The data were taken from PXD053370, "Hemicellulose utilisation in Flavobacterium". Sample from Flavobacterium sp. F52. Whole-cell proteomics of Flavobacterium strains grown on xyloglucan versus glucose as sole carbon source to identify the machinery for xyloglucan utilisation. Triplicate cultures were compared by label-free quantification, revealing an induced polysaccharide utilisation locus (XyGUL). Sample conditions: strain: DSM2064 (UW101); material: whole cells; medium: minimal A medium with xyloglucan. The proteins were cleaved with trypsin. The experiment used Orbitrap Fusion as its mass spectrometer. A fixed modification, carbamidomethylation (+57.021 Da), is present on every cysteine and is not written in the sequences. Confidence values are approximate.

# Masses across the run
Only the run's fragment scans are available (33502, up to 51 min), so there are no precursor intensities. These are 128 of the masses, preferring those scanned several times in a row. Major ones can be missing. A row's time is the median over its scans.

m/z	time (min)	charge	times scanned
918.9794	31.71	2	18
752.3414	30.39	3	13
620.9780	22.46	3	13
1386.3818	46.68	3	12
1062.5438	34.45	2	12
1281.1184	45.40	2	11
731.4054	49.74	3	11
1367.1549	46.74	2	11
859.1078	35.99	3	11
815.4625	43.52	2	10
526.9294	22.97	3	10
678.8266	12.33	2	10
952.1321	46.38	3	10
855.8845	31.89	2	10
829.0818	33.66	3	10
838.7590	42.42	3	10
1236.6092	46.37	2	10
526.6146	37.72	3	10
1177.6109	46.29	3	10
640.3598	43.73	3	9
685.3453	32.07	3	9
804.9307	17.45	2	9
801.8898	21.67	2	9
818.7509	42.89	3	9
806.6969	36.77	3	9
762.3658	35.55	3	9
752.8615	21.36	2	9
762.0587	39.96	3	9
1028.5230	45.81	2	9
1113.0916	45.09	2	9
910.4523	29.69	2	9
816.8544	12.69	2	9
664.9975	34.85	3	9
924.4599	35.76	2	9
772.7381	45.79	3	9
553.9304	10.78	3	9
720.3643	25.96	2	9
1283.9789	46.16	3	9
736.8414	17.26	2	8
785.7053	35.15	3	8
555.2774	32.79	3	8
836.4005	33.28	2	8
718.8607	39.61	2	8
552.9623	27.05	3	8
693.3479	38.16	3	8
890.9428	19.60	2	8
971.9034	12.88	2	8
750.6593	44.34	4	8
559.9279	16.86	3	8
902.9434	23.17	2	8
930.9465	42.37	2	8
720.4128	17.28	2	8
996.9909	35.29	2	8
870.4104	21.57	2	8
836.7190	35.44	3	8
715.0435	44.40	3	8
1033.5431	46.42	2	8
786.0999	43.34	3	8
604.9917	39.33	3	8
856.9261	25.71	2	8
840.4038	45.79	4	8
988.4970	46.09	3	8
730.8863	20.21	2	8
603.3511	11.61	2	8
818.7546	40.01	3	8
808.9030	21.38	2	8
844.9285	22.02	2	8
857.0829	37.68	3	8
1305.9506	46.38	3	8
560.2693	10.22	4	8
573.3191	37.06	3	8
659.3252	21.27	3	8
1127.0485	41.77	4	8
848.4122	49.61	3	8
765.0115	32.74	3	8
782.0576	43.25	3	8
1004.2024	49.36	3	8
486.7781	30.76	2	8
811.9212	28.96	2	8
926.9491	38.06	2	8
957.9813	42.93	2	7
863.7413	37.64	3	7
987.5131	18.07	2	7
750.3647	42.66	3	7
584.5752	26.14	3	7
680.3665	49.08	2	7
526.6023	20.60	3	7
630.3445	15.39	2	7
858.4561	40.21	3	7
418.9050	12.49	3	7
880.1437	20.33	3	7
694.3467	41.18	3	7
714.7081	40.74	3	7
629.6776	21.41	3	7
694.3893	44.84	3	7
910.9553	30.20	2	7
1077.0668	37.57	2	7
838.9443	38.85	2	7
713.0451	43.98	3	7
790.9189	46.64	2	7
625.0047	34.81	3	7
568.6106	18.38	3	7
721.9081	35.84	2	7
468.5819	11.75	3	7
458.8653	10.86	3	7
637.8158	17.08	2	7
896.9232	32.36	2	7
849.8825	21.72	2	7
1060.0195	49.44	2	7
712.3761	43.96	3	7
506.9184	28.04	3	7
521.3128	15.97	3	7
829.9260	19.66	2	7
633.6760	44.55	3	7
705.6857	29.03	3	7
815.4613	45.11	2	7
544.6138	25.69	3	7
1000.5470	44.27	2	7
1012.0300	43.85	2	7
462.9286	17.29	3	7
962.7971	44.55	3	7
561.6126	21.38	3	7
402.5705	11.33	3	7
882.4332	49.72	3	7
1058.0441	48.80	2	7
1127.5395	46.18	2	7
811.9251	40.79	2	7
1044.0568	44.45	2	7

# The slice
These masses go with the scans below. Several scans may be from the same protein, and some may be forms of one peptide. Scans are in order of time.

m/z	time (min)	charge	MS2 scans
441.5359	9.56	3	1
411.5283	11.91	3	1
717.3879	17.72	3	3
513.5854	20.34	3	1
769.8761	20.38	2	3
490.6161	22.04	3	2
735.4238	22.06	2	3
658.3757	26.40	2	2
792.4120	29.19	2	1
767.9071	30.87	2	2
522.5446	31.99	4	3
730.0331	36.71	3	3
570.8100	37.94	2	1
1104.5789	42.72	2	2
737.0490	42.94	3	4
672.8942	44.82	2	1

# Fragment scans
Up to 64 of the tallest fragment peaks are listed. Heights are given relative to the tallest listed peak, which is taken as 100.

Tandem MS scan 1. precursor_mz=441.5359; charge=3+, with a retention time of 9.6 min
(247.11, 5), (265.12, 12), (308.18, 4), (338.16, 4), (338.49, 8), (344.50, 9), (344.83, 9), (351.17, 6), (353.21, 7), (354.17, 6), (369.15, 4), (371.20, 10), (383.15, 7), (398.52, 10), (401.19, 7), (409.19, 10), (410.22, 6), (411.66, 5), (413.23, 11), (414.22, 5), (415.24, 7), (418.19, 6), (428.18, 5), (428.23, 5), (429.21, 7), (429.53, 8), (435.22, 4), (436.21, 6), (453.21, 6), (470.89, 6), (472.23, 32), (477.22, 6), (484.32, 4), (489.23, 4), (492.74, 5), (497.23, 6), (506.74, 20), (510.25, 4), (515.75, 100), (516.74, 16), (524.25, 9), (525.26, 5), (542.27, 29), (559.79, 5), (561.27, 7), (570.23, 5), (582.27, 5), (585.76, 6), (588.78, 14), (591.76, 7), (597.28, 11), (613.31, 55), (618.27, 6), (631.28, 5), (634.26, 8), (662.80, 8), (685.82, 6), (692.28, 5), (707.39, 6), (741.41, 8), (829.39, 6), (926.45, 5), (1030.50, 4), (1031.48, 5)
Possible identities:
- EYSSDKAETHR | firm, 99%
Explained peaks:
(247.11, 5) = ?, (265.12, 12) = a2+, (308.18, 4) = ?, (338.16, 4) = ?, (338.49, 8) = ?, (344.50, 9) = ?, (344.83, 9) = ?, (351.17, 6) = ?, (353.21, 7) = ?, (354.17, 6) = ?, (369.15, 4) = ?, (371.20, 10) = y6++, (383.15, 7) = ?, (398.52, 10) = y10+++, (401.19, 7) = ?, (409.19, 10) = ?, (410.22, 6) = ?, (411.66, 5) = ?, (413.23, 11) = y3+, (414.22, 5) = ?, (415.24, 7) = ?, (418.19, 6) = SSDK internal, (428.18, 5) = ?, (428.23, 5) = ?, (429.21, 7) = ?, (429.53, 8) = ?, (435.22, 4) = ?, (436.21, 6) = ?, (453.21, 6) = ?, (470.89, 6) = ?, (472.23, 32) = y8++, (477.22, 6) = ?, (484.32, 4) = ?, (489.23, 4) = ?, (492.74, 5) = ?, (497.23, 6) = ?, (506.74, 20) = y9-H2O++, (510.25, 4) = ?, (515.75, 100) = y9++, (516.74, 16) = ?, (524.25, 9) = y4-H2O+, (525.26, 5) = ?, (542.27, 29) = y4+, (559.79, 5) = ?, (561.27, 7) = ?, (570.23, 5) = ?, (582.27, 5) = ?, (585.76, 6) = ?, (588.78, 14) = ?, (591.76, 7) = ?, (597.28, 11) = y10++, (613.31, 55) = y5+, (618.27, 6) = ?, (631.28, 5) = ?, (634.26, 8) = ?, (662.80, 8) = ?, (685.82, 6) = ?, (692.28, 5) = b6-H2O+, (707.39, 6) = ?, (741.41, 8) = ?, (829.39, 6) = ?, (926.45, 5) = y8-NH3+, (1030.50, 4) = y9+, (1031.48, 5) = ?

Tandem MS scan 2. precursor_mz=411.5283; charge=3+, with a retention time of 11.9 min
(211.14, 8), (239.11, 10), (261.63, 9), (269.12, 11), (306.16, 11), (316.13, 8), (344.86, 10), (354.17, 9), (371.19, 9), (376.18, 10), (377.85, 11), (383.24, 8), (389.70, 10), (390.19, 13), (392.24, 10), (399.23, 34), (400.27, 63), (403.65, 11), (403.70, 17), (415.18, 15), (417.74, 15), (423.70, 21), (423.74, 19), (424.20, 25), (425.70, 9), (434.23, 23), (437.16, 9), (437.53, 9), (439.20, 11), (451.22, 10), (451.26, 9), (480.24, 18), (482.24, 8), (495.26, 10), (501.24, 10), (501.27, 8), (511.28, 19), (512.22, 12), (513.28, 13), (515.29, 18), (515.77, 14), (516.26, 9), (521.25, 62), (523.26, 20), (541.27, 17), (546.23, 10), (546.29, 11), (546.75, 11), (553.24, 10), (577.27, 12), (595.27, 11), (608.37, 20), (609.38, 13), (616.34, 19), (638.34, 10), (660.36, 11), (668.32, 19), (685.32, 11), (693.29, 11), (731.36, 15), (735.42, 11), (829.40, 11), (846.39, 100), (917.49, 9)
Possible identities:
- SDAIDDTDPKR | firm, 99%
Explained peaks:
(211.14, 8) = ?, (239.11, 10) = ?, (261.63, 9) = ?, (269.12, 11) = ?, (306.16, 11) = ?, (316.13, 8) = ?, (344.86, 10) = ?, (354.17, 9) = ?, (371.19, 9) = ?, (376.18, 10) = ?, (377.85, 11) = ?, (383.24, 8) = y3-NH3+, (389.70, 10) = ?, (390.19, 13) = ?, (392.24, 10) = ?, (399.23, 34) = ?, (400.27, 63) = y3+, (403.65, 11) = ?, (403.70, 17) = ?, (415.18, 15) = DAID internal, (417.74, 15) = ?, (423.70, 21) = y7++, (423.74, 19) = ?, (424.20, 25) = ?, (425.70, 9) = ?, (434.23, 23) = ?, (437.16, 9) = ?, (437.53, 9) = ?, (439.20, 11) = ?, (451.22, 10) = ?, (451.26, 9) = ?, (480.24, 18) = y8++, (482.24, 8) = ?, (495.26, 10) = ?, (501.24, 10) = ?, (501.27, 8) = ?, (511.28, 19) = ?, (512.22, 12) = ?, (513.28, 13) = ?, (515.29, 18) = y4+, (515.77, 14) = ?, (516.26, 9) = ?, (521.25, 62) = ?, (523.26, 20) = ?, (541.27, 17) = ?, (546.23, 10) = ?, (546.29, 11) = ?, (546.75, 11) = ?, (553.24, 10) = ?, (577.27, 12) = ?, (595.27, 11) = ?, (608.37, 20) = ?, (609.38, 13) = ?, (616.34, 19) = y5+, (638.34, 10) = ?, (660.36, 11) = ?, (668.32, 19) = ?, (685.32, 11) = ?, (693.29, 11) = ?, (731.36, 15) = y6+, (735.42, 11) = ?, (829.40, 11) = ?, (846.39, 100) = y7+, (917.49, 9) = ?

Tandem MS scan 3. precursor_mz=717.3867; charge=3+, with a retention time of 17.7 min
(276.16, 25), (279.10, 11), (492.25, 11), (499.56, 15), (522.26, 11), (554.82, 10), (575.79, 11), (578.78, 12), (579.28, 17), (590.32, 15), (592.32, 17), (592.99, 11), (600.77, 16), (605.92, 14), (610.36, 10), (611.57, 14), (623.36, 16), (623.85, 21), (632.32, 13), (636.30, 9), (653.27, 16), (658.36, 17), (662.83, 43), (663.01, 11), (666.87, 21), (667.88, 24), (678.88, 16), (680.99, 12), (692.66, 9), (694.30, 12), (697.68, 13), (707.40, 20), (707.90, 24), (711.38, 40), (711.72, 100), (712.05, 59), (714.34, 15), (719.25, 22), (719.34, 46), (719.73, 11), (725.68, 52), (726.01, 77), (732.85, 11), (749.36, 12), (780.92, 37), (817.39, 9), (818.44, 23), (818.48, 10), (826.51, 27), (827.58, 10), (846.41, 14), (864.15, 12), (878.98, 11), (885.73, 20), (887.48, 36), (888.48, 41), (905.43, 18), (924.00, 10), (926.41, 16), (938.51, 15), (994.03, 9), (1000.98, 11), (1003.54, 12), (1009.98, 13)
Possible identities:
- RKVEILSPANHSVEVNTEK | good, 90%
Explained peaks:
(276.16, 25) = y2+, (279.10, 11) = ?, (492.25, 11) = ?, (499.56, 15) = ?, (522.26, 11) = ?, (554.82, 10) = b10++, (575.79, 11) = ?, (578.78, 12) = y10++, (579.28, 17) = y10++ M+1, (590.32, 15) = y5+, (592.32, 17) = ?, (592.99, 11) = ?, (600.77, 16) = ?, (605.92, 14) = ?, (610.36, 10) = ?, (611.57, 14) = ?, (623.36, 16) = b11++, (623.85, 21) = ?, (632.32, 13) = ?, (636.30, 9) = ?, (653.27, 16) = ?, (658.36, 17) = b12-NH3++, (662.83, 43) = y12++, (663.01, 11) = ?, (666.87, 21) = b12++, (667.88, 24) = ?, (678.88, 16) = ?, (680.99, 12) = ?, (692.66, 9) = ?, (694.30, 12) = ?, (697.68, 13) = ?, (707.40, 20) = b13-H2O++, (707.90, 24) = b13-NH3++, (711.38, 40) = precursor-H2O+++, (711.72, 100) = precursor-NH3+++, (712.05, 59) = ?, (714.34, 15) = ?, (719.25, 22) = ?, (719.34, 46) = ?, (719.73, 11) = ?, (725.68, 52) = ?, (726.01, 77) = ?, (732.85, 11) = ?, (749.36, 12) = ?, (780.92, 37) = b14++, (817.39, 9) = ?, (818.44, 23) = y7+, (818.48, 10) = ?, (826.51, 27) = b7+, (827.58, 10) = ?, (846.41, 14) = ?, (864.15, 12) = ?, (878.98, 11) = b16-NH3++, (885.73, 20) = ?, (887.48, 36) = b16++, (888.48, 41) = ?, (905.43, 18) = ?, (924.00, 10) = ?, (926.41, 16) = ?, (938.51, 15) = ?, (994.03, 9) = b18-NH3++, (1000.98, 11) = ?, (1003.54, 12) = ?, (1009.98, 13) = ?

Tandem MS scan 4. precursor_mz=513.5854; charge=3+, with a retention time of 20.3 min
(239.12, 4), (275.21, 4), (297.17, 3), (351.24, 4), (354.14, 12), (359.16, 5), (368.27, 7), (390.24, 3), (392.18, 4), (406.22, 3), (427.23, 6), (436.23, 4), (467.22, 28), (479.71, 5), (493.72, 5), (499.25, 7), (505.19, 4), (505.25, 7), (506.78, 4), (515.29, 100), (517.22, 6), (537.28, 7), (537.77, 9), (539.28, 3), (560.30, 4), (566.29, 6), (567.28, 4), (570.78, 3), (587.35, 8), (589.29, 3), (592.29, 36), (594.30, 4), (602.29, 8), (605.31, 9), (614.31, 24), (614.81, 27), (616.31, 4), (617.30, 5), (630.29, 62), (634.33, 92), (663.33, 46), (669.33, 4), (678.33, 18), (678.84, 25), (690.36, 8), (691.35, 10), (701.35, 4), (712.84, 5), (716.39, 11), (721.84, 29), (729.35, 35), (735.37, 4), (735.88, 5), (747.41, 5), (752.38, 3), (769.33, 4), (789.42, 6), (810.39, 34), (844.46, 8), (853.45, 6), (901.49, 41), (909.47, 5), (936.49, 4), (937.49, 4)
Possible identities:
- THDIYVFASDDKK | firm, 99%
Explained peaks:
(239.12, 4) = b2+, (275.21, 4) = y2+, (297.17, 3) = ?, (351.24, 4) = ?, (354.14, 12) = b3+, (359.16, 5) = ?, (368.27, 7) = ?, (390.24, 3) = ?, (392.18, 4) = DIY internal, (406.22, 3) = ?, (427.23, 6) = ?, (436.23, 4) = ?, (467.22, 28) = b4+, (479.71, 5) = ?, (493.72, 5) = ?, (499.25, 7) = ?, (505.19, 4) = ?, (505.25, 7) = y4+, (506.78, 4) = ?, (515.29, 100) = ?, (517.22, 6) = ?, (537.28, 7) = ?, (537.77, 9) = ?, (539.28, 3) = ?, (560.30, 4) = ?, (566.29, 6) = ?, (567.28, 4) = ?, (570.78, 3) = ?, (587.35, 8) = ?, (589.29, 3) = ?, (592.29, 36) = y5+, (594.30, 4) = ?, (602.29, 8) = a5+, (605.31, 9) = ?, (614.31, 24) = ?, (614.81, 27) = ?, (616.31, 4) = ?, (617.30, 5) = ?, (630.29, 62) = b5+, (634.33, 92) = ?, (663.33, 46) = y6+, (669.33, 4) = ?, (678.33, 18) = ?, (678.84, 25) = ?, (690.36, 8) = ?, (691.35, 10) = ?, (701.35, 4) = ?, (712.84, 5) = ?, (716.39, 11) = ?, (721.84, 29) = ?, (729.35, 35) = b6+, (735.37, 4) = ?, (735.88, 5) = ?, (747.41, 5) = ?, (752.38, 3) = ?, (769.33, 4) = ?, (789.42, 6) = ?, (810.39, 34) = y7+, (844.46, 8) = ?, (853.45, 6) = ?, (901.49, 41) = ?, (909.47, 5) = y8+, (936.49, 4) = ?, (937.49, 4) = ?

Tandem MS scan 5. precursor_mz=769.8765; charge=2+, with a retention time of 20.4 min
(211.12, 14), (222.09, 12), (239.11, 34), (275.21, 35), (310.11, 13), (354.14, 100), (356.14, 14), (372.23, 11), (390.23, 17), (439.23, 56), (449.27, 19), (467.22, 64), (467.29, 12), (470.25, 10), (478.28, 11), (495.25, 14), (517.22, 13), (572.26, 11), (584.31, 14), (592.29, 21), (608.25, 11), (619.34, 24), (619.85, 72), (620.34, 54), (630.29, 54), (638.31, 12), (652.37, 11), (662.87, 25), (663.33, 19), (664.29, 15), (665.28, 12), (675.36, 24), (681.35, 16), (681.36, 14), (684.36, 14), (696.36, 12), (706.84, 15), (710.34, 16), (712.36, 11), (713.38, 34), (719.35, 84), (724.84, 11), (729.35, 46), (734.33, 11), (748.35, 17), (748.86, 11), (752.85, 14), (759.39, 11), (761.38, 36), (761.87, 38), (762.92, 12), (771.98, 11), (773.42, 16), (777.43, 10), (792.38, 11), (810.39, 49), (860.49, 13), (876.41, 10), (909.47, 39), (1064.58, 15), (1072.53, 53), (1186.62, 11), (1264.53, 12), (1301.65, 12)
Same neutral mass as scan 4, in a different charge state and at about the same time. Recurring here: scan 4's b4+, b5+, b6+, y2+, y5+, y6+, y7+ and y8+.
Possible identities:
- THDIYVFASDDKK | firm, 99%
Explained peaks:
(211.12, 14) = a2+, (222.09, 12) = ?, (239.11, 34) = b2+, (275.21, 35) = y2+, (310.11, 13) = ?, (354.14, 100) = b3+, (356.14, 14) = ?, (372.23, 11) = y3-H2O+, (390.23, 17) = y3+, (439.23, 56) = ?, (449.27, 19) = ?, (467.22, 64) = b4+, (467.29, 12) = ?, (470.25, 10) = ?, (478.28, 11) = ?, (495.25, 14) = ?, (517.22, 13) = ?, (572.26, 11) = ?, (584.31, 14) = y10-H2O++, (592.29, 21) = y5+, (608.25, 11) = ?, (619.34, 24) = ?, (619.85, 72) = ?, (620.34, 54) = ?, (630.29, 54) = b5+, (638.31, 12) = ?, (652.37, 11) = ?, (662.87, 25) = ?, (663.33, 19) = y6+, (664.29, 15) = ?, (665.28, 12) = ?, (675.36, 24) = ?, (681.35, 16) = ?, (681.36, 14) = ?, (684.36, 14) = ?, (696.36, 12) = ?, (706.84, 15) = ?, (710.34, 16) = y12-H2O++, (712.36, 11) = ?, (713.38, 34) = ?, (719.35, 84) = y12++, (724.84, 11) = ?, (729.35, 46) = b6+, (734.33, 11) = ?, (748.35, 17) = ?, (748.86, 11) = ?, (752.85, 14) = ?, (759.39, 11) = ?, (761.38, 36) = ?, (761.87, 38) = ?, (762.92, 12) = ?, (771.98, 11) = ?, (773.42, 16) = ?, (777.43, 10) = ?, (792.38, 11) = y7-H2O+, (810.39, 49) = y7+, (860.49, 13) = ?, (876.41, 10) = b7+, (909.47, 39) = y8+, (1064.58, 15) = ?, (1072.53, 53) = y9+, (1186.62, 11) = ?, (1264.53, 12) = b11+, (1301.65, 12) = ?

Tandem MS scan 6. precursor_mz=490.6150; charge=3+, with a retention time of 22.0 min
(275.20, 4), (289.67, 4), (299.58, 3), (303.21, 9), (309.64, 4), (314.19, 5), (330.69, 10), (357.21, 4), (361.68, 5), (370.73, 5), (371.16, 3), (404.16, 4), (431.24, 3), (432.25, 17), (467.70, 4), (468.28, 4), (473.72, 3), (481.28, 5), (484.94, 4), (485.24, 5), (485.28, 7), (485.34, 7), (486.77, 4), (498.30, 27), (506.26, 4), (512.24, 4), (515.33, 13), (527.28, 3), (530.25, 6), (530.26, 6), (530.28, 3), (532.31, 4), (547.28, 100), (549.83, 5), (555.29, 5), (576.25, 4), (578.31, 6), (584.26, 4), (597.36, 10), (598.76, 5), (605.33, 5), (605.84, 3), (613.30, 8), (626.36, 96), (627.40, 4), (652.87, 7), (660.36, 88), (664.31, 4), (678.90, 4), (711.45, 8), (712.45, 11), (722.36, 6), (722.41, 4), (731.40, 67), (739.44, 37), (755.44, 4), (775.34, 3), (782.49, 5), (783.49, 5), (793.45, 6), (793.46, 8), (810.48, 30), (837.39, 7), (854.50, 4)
Possible identities:
- VRIEQLAIDEKR | good, 90%
Explained peaks:
(275.20, 4) = ?, (289.67, 4) = ?, (299.58, 3) = ?, (303.21, 9) = y2+, (309.64, 4) = ?, (314.19, 5) = ?, (330.69, 10) = y5++, (357.21, 4) = ?, (361.68, 5) = ?, (370.73, 5) = ?, (371.16, 3) = ?, (404.16, 4) = ?, (431.24, 3) = ?, (432.25, 17) = y3+, (467.70, 4) = ?, (468.28, 4) = ?, (473.72, 3) = ?, (481.28, 5) = b4-NH3+, (484.94, 4) = precursor-NH3+++, (485.24, 5) = ?, (485.28, 7) = precursor-NH3+++ M+1, (485.34, 7) = ?, (486.77, 4) = y8++, (498.30, 27) = b4+, (506.26, 4) = ?, (512.24, 4) = ?, (515.33, 13) = ?, (527.28, 3) = ?, (530.25, 6) = ?, (530.26, 6) = ?, (530.28, 3) = ?, (532.31, 4) = ?, (547.28, 100) = y4+, (549.83, 5) = ?, (555.29, 5) = ?, (576.25, 4) = ?, (578.31, 6) = ?, (584.26, 4) = ?, (597.36, 10) = ?, (598.76, 5) = ?, (605.33, 5) = ?, (605.84, 3) = ?, (613.30, 8) = ?, (626.36, 96) = b5+, (627.40, 4) = ?, (652.87, 7) = ?, (660.36, 88) = y5+, (664.31, 4) = ?, (678.90, 4) = ?, (711.45, 8) = a6+, (712.45, 11) = ?, (722.36, 6) = ?, (722.41, 4) = b6-NH3+, (731.40, 67) = y6+, (739.44, 37) = b6+, (755.44, 4) = ?, (775.34, 3) = ?, (782.49, 5) = a7+, (783.49, 5) = ?, (793.45, 6) = ?, (793.46, 8) = ?, (810.48, 30) = b7+, (837.39, 7) = ?, (854.50, 4) = ?
Probably mixed in: KFTEEDGSFHFK, charge 3, m/z 491.23; its peaks: y3+ 431.24, b4+ 506.26, y4+ 578.31, y6+ 722.36, y7+ 837.39

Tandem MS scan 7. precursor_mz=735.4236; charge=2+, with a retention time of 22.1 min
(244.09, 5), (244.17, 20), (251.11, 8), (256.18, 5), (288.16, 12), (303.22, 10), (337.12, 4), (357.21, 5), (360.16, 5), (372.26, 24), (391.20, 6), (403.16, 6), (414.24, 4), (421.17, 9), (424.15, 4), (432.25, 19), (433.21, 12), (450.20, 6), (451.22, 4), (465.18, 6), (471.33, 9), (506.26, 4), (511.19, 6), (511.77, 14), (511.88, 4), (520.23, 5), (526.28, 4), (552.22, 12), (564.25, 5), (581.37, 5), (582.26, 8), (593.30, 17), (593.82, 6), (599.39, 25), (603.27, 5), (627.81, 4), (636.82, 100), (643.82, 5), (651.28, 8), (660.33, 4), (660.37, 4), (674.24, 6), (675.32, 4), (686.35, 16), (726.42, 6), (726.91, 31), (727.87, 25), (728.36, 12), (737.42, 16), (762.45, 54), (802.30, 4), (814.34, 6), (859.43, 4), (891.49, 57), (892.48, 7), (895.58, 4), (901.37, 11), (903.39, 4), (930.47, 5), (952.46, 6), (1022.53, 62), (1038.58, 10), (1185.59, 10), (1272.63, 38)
Possible identities:
- VRIEQLAIDEKR | good, 90%
Explained peaks:
(244.09, 5) = ?, (244.17, 20) = ?, (251.11, 8) = ?, (256.18, 5) = b2+, (288.16, 12) = ?, (303.22, 10) = ?, (337.12, 4) = ?, (357.21, 5) = ?, (360.16, 5) = ?, (372.26, 24) = ?, (391.20, 6) = ?, (403.16, 6) = ?, (414.24, 4) = y3-H2O+, (421.17, 9) = ?, (424.15, 4) = ?, (432.25, 19) = y3+, (433.21, 12) = ?, (450.20, 6) = ?, (451.22, 4) = ?, (465.18, 6) = ?, (471.33, 9) = ?, (506.26, 4) = ?, (511.19, 6) = ?, (511.77, 14) = ?, (511.88, 4) = ?, (520.23, 5) = ?, (526.28, 4) = ?, (552.22, 12) = ?, (564.25, 5) = ?, (581.37, 5) = ?, (582.26, 8) = ?, (593.30, 17) = ?, (593.82, 6) = ?, (599.39, 25) = ?, (603.27, 5) = ?, (627.81, 4) = ?, (636.82, 100) = ?, (643.82, 5) = ?, (651.28, 8) = ?, (660.33, 4) = ?, (660.37, 4) = y5+, (674.24, 6) = ?, (675.32, 4) = ?, (686.35, 16) = ?, (726.42, 6) = precursor-H2O++, (726.91, 31) = precursor-NH3++, (727.87, 25) = ?, (728.36, 12) = ?, (737.42, 16) = ?, (762.45, 54) = ?, (802.30, 4) = ?, (814.34, 6) = ?, (859.43, 4) = ?, (891.49, 57) = ?, (892.48, 7) = ?, (895.58, 4) = ?, (901.37, 11) = ?, (903.39, 4) = ?, (930.47, 5) = ?, (952.46, 6) = ?, (1022.53, 62) = ?, (1038.58, 10) = b9+, (1185.59, 10) = ?, (1272.63, 38) = ?

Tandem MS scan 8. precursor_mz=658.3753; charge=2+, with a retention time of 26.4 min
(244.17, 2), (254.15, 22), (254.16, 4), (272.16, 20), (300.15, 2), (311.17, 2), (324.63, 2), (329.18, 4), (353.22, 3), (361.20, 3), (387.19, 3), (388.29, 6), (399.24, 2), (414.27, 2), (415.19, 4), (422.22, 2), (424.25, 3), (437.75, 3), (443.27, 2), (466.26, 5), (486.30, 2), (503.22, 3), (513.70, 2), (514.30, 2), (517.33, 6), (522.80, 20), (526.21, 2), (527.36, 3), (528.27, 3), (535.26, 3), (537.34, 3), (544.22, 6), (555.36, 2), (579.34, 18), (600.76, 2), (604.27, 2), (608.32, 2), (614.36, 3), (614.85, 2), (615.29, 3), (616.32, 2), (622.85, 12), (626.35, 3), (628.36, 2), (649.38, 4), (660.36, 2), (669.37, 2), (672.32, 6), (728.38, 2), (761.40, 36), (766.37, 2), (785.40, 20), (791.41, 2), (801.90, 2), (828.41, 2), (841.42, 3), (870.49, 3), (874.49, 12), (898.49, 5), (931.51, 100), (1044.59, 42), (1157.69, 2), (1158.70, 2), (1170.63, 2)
Possible identities:
- ASIIGIDEEKIK | firm, 99%
Explained peaks:
(244.17, 2) = a3+, (254.15, 22) = b3-H2O+, (254.16, 4) = ?, (272.16, 20) = b3+, (300.15, 2) = ?, (311.17, 2) = ?, (324.63, 2) = ?, (329.18, 4) = ?, (353.22, 3) = ?, (361.20, 3) = ?, (387.19, 3) = EEK internal, (388.29, 6) = y3+, (399.24, 2) = ?, (414.27, 2) = ?, (415.19, 4) = ?, (422.22, 2) = ?, (424.25, 3) = b5-H2O+, (437.75, 3) = y7++, (443.27, 2) = ?, (466.26, 5) = y8++, (486.30, 2) = ?, (503.22, 3) = ?, (513.70, 2) = ?, (514.30, 2) = ?, (517.33, 6) = y4+, (522.80, 20) = y9++, (526.21, 2) = ?, (527.36, 3) = ?, (528.27, 3) = ?, (535.26, 3) = ?, (537.34, 3) = b6-H2O+, (544.22, 6) = ?, (555.36, 2) = b6+, (579.34, 18) = y10++, (600.76, 2) = ?, (604.27, 2) = ?, (608.32, 2) = ?, (614.36, 3) = ?, (614.85, 2) = ?, (615.29, 3) = ?, (616.32, 2) = ?, (622.85, 12) = y11++, (626.35, 3) = ?, (628.36, 2) = y5-H2O+, (649.38, 4) = precursor-H2O++, (660.36, 2) = ?, (669.37, 2) = ?, (672.32, 6) = ?, (728.38, 2) = ?, (761.40, 36) = y6+, (766.37, 2) = ?, (785.40, 20) = ?, (791.41, 2) = ?, (801.90, 2) = ?, (828.41, 2) = ?, (841.42, 3) = ?, (870.49, 3) = ?, (874.49, 12) = y7+, (898.49, 5) = ?, (931.51, 100) = y8+, (1044.59, 42) = y9+, (1157.69, 2) = y10+, (1158.70, 2) = y10+ M+1, (1170.63, 2) = ?

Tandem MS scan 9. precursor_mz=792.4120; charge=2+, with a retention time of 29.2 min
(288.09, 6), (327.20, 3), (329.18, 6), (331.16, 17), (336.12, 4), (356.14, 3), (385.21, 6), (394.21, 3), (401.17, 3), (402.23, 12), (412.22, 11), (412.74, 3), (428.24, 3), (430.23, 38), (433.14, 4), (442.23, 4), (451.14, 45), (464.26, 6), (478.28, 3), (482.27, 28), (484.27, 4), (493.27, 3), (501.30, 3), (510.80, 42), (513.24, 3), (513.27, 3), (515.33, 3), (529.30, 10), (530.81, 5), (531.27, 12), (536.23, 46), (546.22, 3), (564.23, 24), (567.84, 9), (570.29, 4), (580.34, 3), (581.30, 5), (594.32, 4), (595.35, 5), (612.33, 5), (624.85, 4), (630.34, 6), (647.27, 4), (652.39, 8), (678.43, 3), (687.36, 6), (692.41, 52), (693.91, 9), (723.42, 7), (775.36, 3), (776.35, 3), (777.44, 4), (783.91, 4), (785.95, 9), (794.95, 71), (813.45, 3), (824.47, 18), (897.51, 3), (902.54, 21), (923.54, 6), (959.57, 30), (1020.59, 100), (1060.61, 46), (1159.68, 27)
Possible identities:
- YGDDIPVTAHNLIR | firm, 99%
Explained peaks:
(288.09, 6) = ?, (327.20, 3) = ?, (329.18, 6) = ?, (331.16, 17) = ?, (336.12, 4) = b3+, (356.14, 3) = ?, (385.21, 6) = ?, (394.21, 3) = ?, (401.17, 3) = GDDI internal, (402.23, 12) = ?, (412.22, 11) = ?, (412.74, 3) = y7++, (428.24, 3) = ?, (430.23, 38) = ?, (433.14, 4) = b4-H2O+, (442.23, 4) = ?, (451.14, 45) = b4+, (464.26, 6) = ?, (478.28, 3) = ?, (482.27, 28) = ?, (484.27, 4) = ?, (493.27, 3) = ?, (501.30, 3) = ?, (510.80, 42) = y9++, (513.24, 3) = ?, (513.27, 3) = ?, (515.33, 3) = y4+, (529.30, 10) = ?, (530.81, 5) = ?, (531.27, 12) = ?, (536.23, 46) = a5+, (546.22, 3) = b5-H2O+, (564.23, 24) = b5+, (567.84, 9) = ?, (570.29, 4) = ?, (580.34, 3) = ?, (581.30, 5) = ?, (594.32, 4) = ?, (595.35, 5) = ?, (612.33, 5) = ?, (624.85, 4) = y11++, (630.34, 6) = ?, (647.27, 4) = ?, (652.39, 8) = y5+, (678.43, 3) = ?, (687.36, 6) = ?, (692.41, 52) = ?, (693.91, 9) = ?, (723.42, 7) = y6+, (775.36, 3) = ?, (776.35, 3) = ?, (777.44, 4) = ?, (783.91, 4) = ?, (785.95, 9) = ?, (794.95, 71) = ?, (813.45, 3) = ?, (824.47, 18) = y7+, (897.51, 3) = ?, (902.54, 21) = ?, (923.54, 6) = y8+, (959.57, 30) = ?, (1020.59, 100) = y9+, (1060.61, 46) = ?, (1159.68, 27) = ?

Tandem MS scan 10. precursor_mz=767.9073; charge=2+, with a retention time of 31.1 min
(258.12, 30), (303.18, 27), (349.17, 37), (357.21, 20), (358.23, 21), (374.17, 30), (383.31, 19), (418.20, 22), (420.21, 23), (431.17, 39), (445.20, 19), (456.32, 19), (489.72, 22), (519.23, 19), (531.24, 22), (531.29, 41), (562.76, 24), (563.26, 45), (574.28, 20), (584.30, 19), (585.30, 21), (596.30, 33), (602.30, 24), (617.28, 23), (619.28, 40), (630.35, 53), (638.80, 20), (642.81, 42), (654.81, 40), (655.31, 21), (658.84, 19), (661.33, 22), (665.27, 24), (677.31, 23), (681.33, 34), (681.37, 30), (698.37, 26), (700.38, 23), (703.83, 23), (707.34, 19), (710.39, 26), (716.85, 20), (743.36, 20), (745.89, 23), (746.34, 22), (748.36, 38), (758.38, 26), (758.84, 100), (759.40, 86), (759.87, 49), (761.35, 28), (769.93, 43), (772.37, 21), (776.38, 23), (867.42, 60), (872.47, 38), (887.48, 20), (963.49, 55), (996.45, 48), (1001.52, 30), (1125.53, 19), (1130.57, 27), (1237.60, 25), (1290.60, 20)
Possible identities:
- IIALQEGNYIADSK | firm, 99%
Explained peaks:
(258.12, 30) = ?, (303.18, 27) = ?, (349.17, 37) = y3+, (357.21, 20) = ?, (358.23, 21) = ?, (374.17, 30) = ?, (383.31, 19) = ?, (418.20, 22) = ?, (420.21, 23) = y4+, (431.17, 39) = ?, (445.20, 19) = ?, (456.32, 19) = ?, (489.72, 22) = y9-H2O++, (519.23, 19) = ?, (531.24, 22) = ?, (531.29, 41) = ?, (562.76, 24) = y10++, (563.26, 45) = ?, (574.28, 20) = ?, (584.30, 19) = ?, (585.30, 21) = ?, (596.30, 33) = ?, (602.30, 24) = ?, (617.28, 23) = ?, (619.28, 40) = ?, (630.35, 53) = ?, (638.80, 20) = ?, (642.81, 42) = ?, (654.81, 40) = y12++, (655.31, 21) = ?, (658.84, 19) = ?, (661.33, 22) = ?, (665.27, 24) = ?, (677.31, 23) = ?, (681.33, 34) = ?, (681.37, 30) = ?, (698.37, 26) = ?, (700.38, 23) = ?, (703.83, 23) = ?, (707.34, 19) = ?, (710.39, 26) = ?, (716.85, 20) = ?, (743.36, 20) = ?, (745.89, 23) = ?, (746.34, 22) = ?, (748.36, 38) = ?, (758.38, 26) = ?, (758.84, 100) = ?, (759.40, 86) = precursor-NH3++, (759.87, 49) = ?, (761.35, 28) = ?, (769.93, 43) = ?, (772.37, 21) = ?, (776.38, 23) = ?, (867.42, 60) = y8+, (872.47, 38) = ?, (887.48, 20) = ?, (963.49, 55) = ?, (996.45, 48) = y9+, (1001.52, 30) = ?, (1125.53, 19) = ?, (1130.57, 27) = ?, (1237.60, 25) = y11+, (1290.60, 20) = y12-H2O+

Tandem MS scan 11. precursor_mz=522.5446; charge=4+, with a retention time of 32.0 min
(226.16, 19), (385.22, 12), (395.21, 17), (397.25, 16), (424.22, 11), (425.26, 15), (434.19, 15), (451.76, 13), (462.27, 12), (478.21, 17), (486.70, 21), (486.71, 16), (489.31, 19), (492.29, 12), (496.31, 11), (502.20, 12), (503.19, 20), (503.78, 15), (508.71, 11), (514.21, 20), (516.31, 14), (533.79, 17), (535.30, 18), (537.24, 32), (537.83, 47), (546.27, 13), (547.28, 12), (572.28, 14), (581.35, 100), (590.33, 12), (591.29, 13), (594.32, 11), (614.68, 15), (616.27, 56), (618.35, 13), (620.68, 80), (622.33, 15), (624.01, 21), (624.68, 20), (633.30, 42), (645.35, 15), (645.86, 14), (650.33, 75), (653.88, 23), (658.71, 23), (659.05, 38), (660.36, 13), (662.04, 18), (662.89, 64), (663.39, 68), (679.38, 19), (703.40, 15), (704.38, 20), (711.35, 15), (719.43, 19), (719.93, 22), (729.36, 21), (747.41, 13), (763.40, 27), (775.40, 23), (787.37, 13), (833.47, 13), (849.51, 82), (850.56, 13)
Possible identities:
- NLGHDILYSPKPEILHLK | firm, 99%
Explained peaks:
(226.16, 19) = ?, (385.22, 12) = ?, (395.21, 17) = ?, (397.25, 16) = y3+, (424.22, 11) = ?, (425.26, 15) = y7++, (434.19, 15) = ?, (451.76, 13) = ?, (462.27, 12) = ?, (478.21, 17) = ?, (486.70, 21) = ?, (486.71, 16) = ?, (489.31, 19) = y8++, (492.29, 12) = ?, (496.31, 11) = ?, (502.20, 12) = ?, (503.19, 20) = ?, (503.78, 15) = ?, (508.71, 11) = ?, (514.21, 20) = ?, (516.31, 14) = ?, (533.79, 17) = ?, (535.30, 18) = ?, (537.24, 32) = b5+, (537.83, 47) = y9++, (546.27, 13) = ?, (547.28, 12) = ?, (572.28, 14) = ?, (581.35, 100) = y10++, (590.33, 12) = ?, (591.29, 13) = ?, (594.32, 11) = ?, (614.68, 15) = ?, (616.27, 56) = ?, (618.35, 13) = ?, (620.68, 80) = y16+++, (622.33, 15) = a6+, (624.01, 21) = ?, (624.68, 20) = ?, (633.30, 42) = b6-NH3+, (645.35, 15) = ?, (645.86, 14) = ?, (650.33, 75) = b6+, (653.88, 23) = y11-H2O++, (658.71, 23) = ?, (659.05, 38) = ?, (660.36, 13) = ?, (662.04, 18) = ?, (662.89, 64) = y11++, (663.39, 68) = y11++ M+1, (679.38, 19) = ?, (703.40, 15) = PEILHL internal, (704.38, 20) = ?, (711.35, 15) = ?, (719.43, 19) = y12++, (719.93, 22) = y12++ M+1, (729.36, 21) = ?, (747.41, 13) = ?, (763.40, 27) = b7+, (775.40, 23) = ?, (787.37, 13) = ?, (833.47, 13) = y14++, (849.51, 82) = y7+, (850.56, 13) = ?

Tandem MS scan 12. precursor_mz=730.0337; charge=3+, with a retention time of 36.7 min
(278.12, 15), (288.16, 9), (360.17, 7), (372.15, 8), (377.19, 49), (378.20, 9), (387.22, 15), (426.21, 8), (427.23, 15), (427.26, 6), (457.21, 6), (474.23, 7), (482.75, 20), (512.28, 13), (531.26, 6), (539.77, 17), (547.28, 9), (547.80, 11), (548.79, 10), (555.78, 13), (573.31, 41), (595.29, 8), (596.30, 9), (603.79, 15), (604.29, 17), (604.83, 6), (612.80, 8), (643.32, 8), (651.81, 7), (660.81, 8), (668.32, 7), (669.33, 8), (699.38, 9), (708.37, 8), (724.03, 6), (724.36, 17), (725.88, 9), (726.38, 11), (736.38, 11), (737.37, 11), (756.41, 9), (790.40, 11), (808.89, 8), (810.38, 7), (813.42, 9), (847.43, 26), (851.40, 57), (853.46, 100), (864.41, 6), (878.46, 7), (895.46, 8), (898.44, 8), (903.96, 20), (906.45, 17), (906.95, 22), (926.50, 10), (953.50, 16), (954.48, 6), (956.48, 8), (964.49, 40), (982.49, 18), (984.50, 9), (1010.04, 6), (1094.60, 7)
Possible identities:
- (+26)-NHVPVYDLNQEPLMDIHK | fair, 80%
Explained peaks:
(278.12, 15) = b2+, (288.16, 9) = ?, (360.17, 7) = ?, (372.15, 8) = NQE internal, (377.19, 49) = b3+, (378.20, 9) = ?, (387.22, 15) = ?, (426.21, 8) = b7++, (427.23, 15) = y7++, (427.26, 6) = ?, (457.21, 6) = PLMD internal, (474.23, 7) = b8-NH3++, (482.75, 20) = b8++, (512.28, 13) = y4+, (531.26, 6) = b9-NH3++, (539.77, 17) = b9++, (547.28, 9) = ?, (547.80, 11) = ?, (548.79, 10) = ?, (555.78, 13) = y9++, (573.31, 41) = b5+, (595.29, 8) = b10-NH3++, (596.30, 9) = ?, (603.79, 15) = b10++, (604.29, 17) = y10-NH3++, (604.83, 6) = ?, (612.80, 8) = y10++, (643.32, 8) = y5+, (651.81, 7) = ?, (660.81, 8) = ?, (668.32, 7) = b11++, (669.33, 8) = ?, (699.38, 9) = ?, (708.37, 8) = ?, (724.03, 6) = precursor-H2O+++, (724.36, 17) = precursor-NH3+++, (725.88, 9) = ?, (726.38, 11) = ?, (736.38, 11) = b6+, (737.37, 11) = ?, (756.41, 9) = y6+, (790.40, 11) = ?, (808.89, 8) = ?, (810.38, 7) = ?, (813.42, 9) = ?, (847.43, 26) = ?, (851.40, 57) = b7+, (853.46, 100) = y7+, (864.41, 6) = ?, (878.46, 7) = ?, (895.46, 8) = ?, (898.44, 8) = ?, (903.96, 20) = ?, (906.45, 17) = y15++, (906.95, 22) = y15++ M+1, (926.50, 10) = ?, (953.50, 16) = ?, (954.48, 6) = ?, (956.48, 8) = ?, (964.49, 40) = b8+, (982.49, 18) = y8+, (984.50, 9) = ?, (1010.04, 6) = ?, (1094.60, 7) = ?

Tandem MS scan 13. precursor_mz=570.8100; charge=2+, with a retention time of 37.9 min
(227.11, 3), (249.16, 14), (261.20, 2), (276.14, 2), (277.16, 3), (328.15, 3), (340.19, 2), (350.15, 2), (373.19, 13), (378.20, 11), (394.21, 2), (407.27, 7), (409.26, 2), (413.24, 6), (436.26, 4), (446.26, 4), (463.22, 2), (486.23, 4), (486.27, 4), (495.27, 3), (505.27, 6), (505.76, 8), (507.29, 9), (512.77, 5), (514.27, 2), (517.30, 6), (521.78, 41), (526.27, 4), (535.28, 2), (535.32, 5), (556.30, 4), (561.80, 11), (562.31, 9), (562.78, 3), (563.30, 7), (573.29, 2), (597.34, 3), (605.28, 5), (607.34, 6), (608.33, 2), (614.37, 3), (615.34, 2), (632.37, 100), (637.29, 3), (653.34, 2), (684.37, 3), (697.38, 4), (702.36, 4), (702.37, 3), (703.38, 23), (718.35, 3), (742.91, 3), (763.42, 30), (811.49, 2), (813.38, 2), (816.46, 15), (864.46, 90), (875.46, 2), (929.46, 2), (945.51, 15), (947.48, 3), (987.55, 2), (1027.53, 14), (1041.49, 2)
Possible identities:
- IYTMPQFLK | firm, 99%
Explained peaks:
(227.11, 3) = ?, (249.16, 14) = a2+, (261.20, 2) = ?, (276.14, 2) = ?, (277.16, 3) = b2+, (328.15, 3) = ?, (340.19, 2) = ?, (350.15, 2) = ?, (373.19, 13) = PQF internal, (378.20, 11) = b3+, (394.21, 2) = ?, (407.27, 7) = y3+, (409.26, 2) = ?, (413.24, 6) = ?, (436.26, 4) = ?, (446.26, 4) = ?, (463.22, 2) = ?, (486.23, 4) = ?, (486.27, 4) = PQFL internal, (495.27, 3) = ?, (505.27, 6) = y8-H2O++, (505.76, 8) = y8-NH3++, (507.29, 9) = ?, (512.77, 5) = ?, (514.27, 2) = y8++, (517.30, 6) = ?, (521.78, 41) = ?, (526.27, 4) = ?, (535.28, 2) = ?, (535.32, 5) = y4+, (556.30, 4) = ?, (561.80, 11) = precursor-H2O++, (562.31, 9) = ?, (562.78, 3) = ?, (563.30, 7) = ?, (573.29, 2) = ?, (597.34, 3) = ?, (605.28, 5) = ?, (607.34, 6) = ?, (608.33, 2) = ?, (614.37, 3) = ?, (615.34, 2) = y5-NH3+, (632.37, 100) = y5+, (637.29, 3) = ?, (653.34, 2) = ?, (684.37, 3) = ?, (697.38, 4) = ?, (702.36, 4) = ?, (702.37, 3) = ?, (703.38, 23) = ?, (718.35, 3) = ?, (742.91, 3) = ?, (763.42, 30) = y6+, (811.49, 2) = ?, (813.38, 2) = ?, (816.46, 15) = ?, (864.46, 90) = y7+, (875.46, 2) = ?, (929.46, 2) = ?, (945.51, 15) = ?, (947.48, 3) = ?, (987.55, 2) = ?, (1027.53, 14) = y8+, (1041.49, 2) = ?

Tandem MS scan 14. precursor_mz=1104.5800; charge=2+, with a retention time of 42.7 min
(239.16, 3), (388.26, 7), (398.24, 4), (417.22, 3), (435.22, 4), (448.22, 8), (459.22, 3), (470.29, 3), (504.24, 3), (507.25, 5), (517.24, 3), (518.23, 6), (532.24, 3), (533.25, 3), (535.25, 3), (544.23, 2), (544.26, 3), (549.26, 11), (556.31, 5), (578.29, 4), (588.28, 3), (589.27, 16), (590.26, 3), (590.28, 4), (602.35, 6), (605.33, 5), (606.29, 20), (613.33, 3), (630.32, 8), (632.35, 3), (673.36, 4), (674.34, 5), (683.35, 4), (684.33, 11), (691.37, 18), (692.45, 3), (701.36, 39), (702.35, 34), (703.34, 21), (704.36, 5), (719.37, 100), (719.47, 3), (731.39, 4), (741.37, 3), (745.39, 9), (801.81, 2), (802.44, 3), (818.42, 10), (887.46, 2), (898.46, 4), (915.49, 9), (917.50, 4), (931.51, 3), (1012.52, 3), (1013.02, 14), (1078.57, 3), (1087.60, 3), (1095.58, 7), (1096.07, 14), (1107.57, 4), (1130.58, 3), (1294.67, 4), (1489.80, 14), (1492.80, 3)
Possible identities:
- LASYNGIPVSQFLSEDVLQK | firm, 99%
Explained peaks:
(239.16, 3) = ?, (388.26, 7) = y3+, (398.24, 4) = ?, (417.22, 3) = b4-H2O+, (435.22, 4) = b4+, (448.22, 8) = YNGI internal, (459.22, 3) = ?, (470.29, 3) = ?, (504.24, 3) = ?, (507.25, 5) = ?, (517.24, 3) = ?, (518.23, 6) = ?, (532.24, 3) = b5-NH3+, (533.25, 3) = ?, (535.25, 3) = ?, (544.23, 2) = ?, (544.26, 3) = ?, (549.26, 11) = b5+, (556.31, 5) = ?, (578.29, 4) = a6+, (588.28, 3) = b6-H2O+, (589.27, 16) = b6-NH3+, (590.26, 3) = ?, (590.28, 4) = ?, (602.35, 6) = y5+, (605.33, 5) = ?, (606.29, 20) = b6+, (613.33, 3) = ?, (630.32, 8) = ?, (632.35, 3) = ?, (673.36, 4) = ?, (674.34, 5) = ?, (683.35, 4) = ?, (684.33, 11) = ?, (691.37, 18) = a7+, (692.45, 3) = ?, (701.36, 39) = b7-H2O+, (702.35, 34) = b7-NH3+, (703.34, 21) = ?, (704.36, 5) = ?, (719.37, 100) = b7+, (719.47, 3) = ?, (731.39, 4) = y6+, (741.37, 3) = ?, (745.39, 9) = y13++, (801.81, 2) = ?, (802.44, 3) = ?, (818.42, 10) = y7+, (887.46, 2) = y16++, (898.46, 4) = b9-NH3+, (915.49, 9) = b9+, (917.50, 4) = ?, (931.51, 3) = y8+, (1012.52, 3) = y18++, (1013.02, 14) = ?, (1078.57, 3) = y9+, (1087.60, 3) = ?, (1095.58, 7) = precursor-H2O++, (1096.07, 14) = precursor-NH3++, (1107.57, 4) = ?, (1130.58, 3) = b11+, (1294.67, 4) = ?, (1489.80, 14) = y13+, (1492.80, 3) = ?

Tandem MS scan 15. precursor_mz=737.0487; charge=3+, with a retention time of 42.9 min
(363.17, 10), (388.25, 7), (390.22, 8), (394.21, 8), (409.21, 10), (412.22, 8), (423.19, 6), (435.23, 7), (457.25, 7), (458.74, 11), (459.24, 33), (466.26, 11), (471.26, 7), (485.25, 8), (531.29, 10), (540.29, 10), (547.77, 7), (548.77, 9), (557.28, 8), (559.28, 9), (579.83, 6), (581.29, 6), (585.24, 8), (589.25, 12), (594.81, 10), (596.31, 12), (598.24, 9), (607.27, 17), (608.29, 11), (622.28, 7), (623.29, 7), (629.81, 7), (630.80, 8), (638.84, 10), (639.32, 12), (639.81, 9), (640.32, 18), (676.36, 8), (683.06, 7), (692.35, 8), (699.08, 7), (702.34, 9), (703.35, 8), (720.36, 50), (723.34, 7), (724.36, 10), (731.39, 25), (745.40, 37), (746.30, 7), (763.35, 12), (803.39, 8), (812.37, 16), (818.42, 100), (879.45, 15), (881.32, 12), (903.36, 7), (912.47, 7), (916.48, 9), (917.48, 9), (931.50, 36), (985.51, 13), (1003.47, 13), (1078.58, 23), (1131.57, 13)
Against scan 14, this peptide measures about 0.98 Da heavier. Recurring here: that scan's b4+, y3+, y6+, y7+, y8+, y9+ and y13++. Moved by the same mass: that scan's b6+ to 607.27, b7+ to 720.36, b9+ to 916.48, b11+ to 1131.57.
Possible identities:
- LASYN(deam)GIPVSQFLSEDVLQK | good, 85%
Explained peaks:
(363.17, 10) = SQF internal, (388.25, 7) = y3+, (390.22, 8) = ?, (394.21, 8) = ?, (409.21, 10) = ?, (412.22, 8) = PVSQ internal, (423.19, 6) = ?, (435.23, 7) = b4+, (457.25, 7) = y8-H2O++, (458.74, 11) = ?, (459.24, 33) = ?, (466.26, 11) = y8++, (471.26, 7) = ?, (485.25, 8) = ?, (531.29, 10) = ?, (540.29, 10) = ?, (547.77, 7) = ?, (548.77, 9) = ?, (557.28, 8) = ?, (559.28, 9) = ?, (579.83, 6) = ?, (581.29, 6) = ?, (585.24, 8) = ?, (589.25, 12) = b6-H2O+, (594.81, 10) = y10-H2O++, (596.31, 12) = ?, (598.24, 9) = ?, (607.27, 17) = b6+, (608.29, 11) = ?, (622.28, 7) = ?, (623.29, 7) = ?, (629.81, 7) = ?, (630.80, 8) = ?, (638.84, 10) = y11-NH3++, (639.32, 12) = ?, (639.81, 9) = ?, (640.32, 18) = ?, (676.36, 8) = ?, (683.06, 7) = ?, (692.35, 8) = ?, (699.08, 7) = ?, (702.34, 9) = b7-H2O+, (703.35, 8) = ?, (720.36, 50) = b7+, (723.34, 7) = ?, (724.36, 10) = ?, (731.39, 25) = y6+, (745.40, 37) = y13++, (746.30, 7) = ?, (763.35, 12) = ?, (803.39, 8) = ?, (812.37, 16) = ?, (818.42, 100) = y7+, (879.45, 15) = y16-NH3++, (881.32, 12) = ?, (903.36, 7) = ?, (912.47, 7) = ?, (916.48, 9) = b9+, (917.48, 9) = b9+ M+1, (931.50, 36) = y8+, (985.51, 13) = b10-H2O+, (1003.47, 13) = ?, (1078.58, 23) = y9+, (1131.57, 13) = b11+

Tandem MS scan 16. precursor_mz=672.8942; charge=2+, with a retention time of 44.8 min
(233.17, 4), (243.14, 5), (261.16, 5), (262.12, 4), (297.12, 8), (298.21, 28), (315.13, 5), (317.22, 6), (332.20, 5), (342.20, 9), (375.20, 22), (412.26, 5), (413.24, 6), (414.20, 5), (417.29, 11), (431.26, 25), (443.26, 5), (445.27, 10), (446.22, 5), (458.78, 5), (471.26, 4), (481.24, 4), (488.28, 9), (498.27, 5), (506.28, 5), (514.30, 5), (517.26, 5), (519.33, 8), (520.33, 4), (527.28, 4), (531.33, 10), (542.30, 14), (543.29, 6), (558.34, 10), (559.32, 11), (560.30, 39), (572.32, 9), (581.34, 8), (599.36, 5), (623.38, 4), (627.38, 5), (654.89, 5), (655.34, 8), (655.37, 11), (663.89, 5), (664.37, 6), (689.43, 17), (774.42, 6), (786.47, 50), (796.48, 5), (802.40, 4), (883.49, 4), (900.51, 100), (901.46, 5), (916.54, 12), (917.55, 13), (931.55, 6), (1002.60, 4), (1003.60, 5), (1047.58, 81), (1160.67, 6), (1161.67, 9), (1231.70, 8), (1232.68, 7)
Possible identities:
- IALFNIIENAVK | firm, 99%
Explained peaks:
(233.17, 4) = LF-CO internal, (243.14, 5) = ?, (261.16, 5) = LF internal, (262.12, 4) = FN internal, (297.12, 8) = ENA-H2O internal, (298.21, 28) = b3+, (315.13, 5) = ENA internal, (317.22, 6) = y3+, (332.20, 5) = ALF internal, (342.20, 9) = ?, (375.20, 22) = LFN internal, (412.26, 5) = ?, (413.24, 6) = ?, (414.20, 5) = ?, (417.29, 11) = a4+, (431.26, 25) = y4+, (443.26, 5) = ?, (445.27, 10) = b4+, (446.22, 5) = ?, (458.78, 5) = ?, (471.26, 4) = ?, (481.24, 4) = ?, (488.28, 9) = LFNI internal, (498.27, 5) = ?, (506.28, 5) = ?, (514.30, 5) = ?, (517.26, 5) = ?, (519.33, 8) = ?, (520.33, 4) = ?, (527.28, 4) = ?, (531.33, 10) = a5+, (542.30, 14) = b5-NH3+, (543.29, 6) = ?, (558.34, 10) = ?, (559.32, 11) = b5+, (560.30, 39) = y5+, (572.32, 9) = y10-NH3++, (581.34, 8) = ?, (599.36, 5) = ?, (623.38, 4) = ?, (627.38, 5) = ?, (654.89, 5) = ?, (655.34, 8) = ?, (655.37, 11) = b6-NH3+, (663.89, 5) = precursor-H2O++, (664.37, 6) = ?, (689.43, 17) = ?, (774.42, 6) = ?, (786.47, 50) = y7+, (796.48, 5) = ?, (802.40, 4) = ?, (883.49, 4) = y8-NH3+, (900.51, 100) = y8+, (901.46, 5) = ?, (916.54, 12) = ?, (917.55, 13) = ?, (931.55, 6) = ?, (1002.60, 4) = ?, (1003.60, 5) = ?, (1047.58, 81) = y9+, (1160.67, 6) = y10+, (1161.67, 9) = y10+ M+1, (1231.70, 8) = y11+, (1232.68, 7) = ?

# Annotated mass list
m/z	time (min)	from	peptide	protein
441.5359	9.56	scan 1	EYSSDKAETHR	-
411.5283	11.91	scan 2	SDAIDDTDPKR	-
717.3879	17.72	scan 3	RKVEILSPANHSVEVNTEK	-
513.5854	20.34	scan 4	THDIYVFASDDKK	-
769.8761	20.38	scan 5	THDIYVFASDDKK	-
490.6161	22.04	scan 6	VRIEQLAIDEKR	-
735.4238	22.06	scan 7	VRIEQLAIDEKR	-
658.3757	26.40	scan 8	ASIIGIDEEKIK	-
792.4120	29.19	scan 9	YGDDIPVTAHNLIR	-
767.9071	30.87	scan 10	IIALQEGNYIADSK	-
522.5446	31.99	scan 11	NLGHDILYSPKPEILHLK	-
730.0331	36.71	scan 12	(+26)-NHVPVYDLNQEPLMDIHK (uncertain)	-
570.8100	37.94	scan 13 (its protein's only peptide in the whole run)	IYTMPQFLK	SSS family solute/sodium (Na+) symporter (A0A444W2M4) (rests on one peptide)
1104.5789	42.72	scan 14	LASYNGIPVSQFLSEDVLQK	-
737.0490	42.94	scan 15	LASYN(deam)GIPVSQFLSEDVLQK	-
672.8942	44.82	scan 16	IALFNIIENAVK	-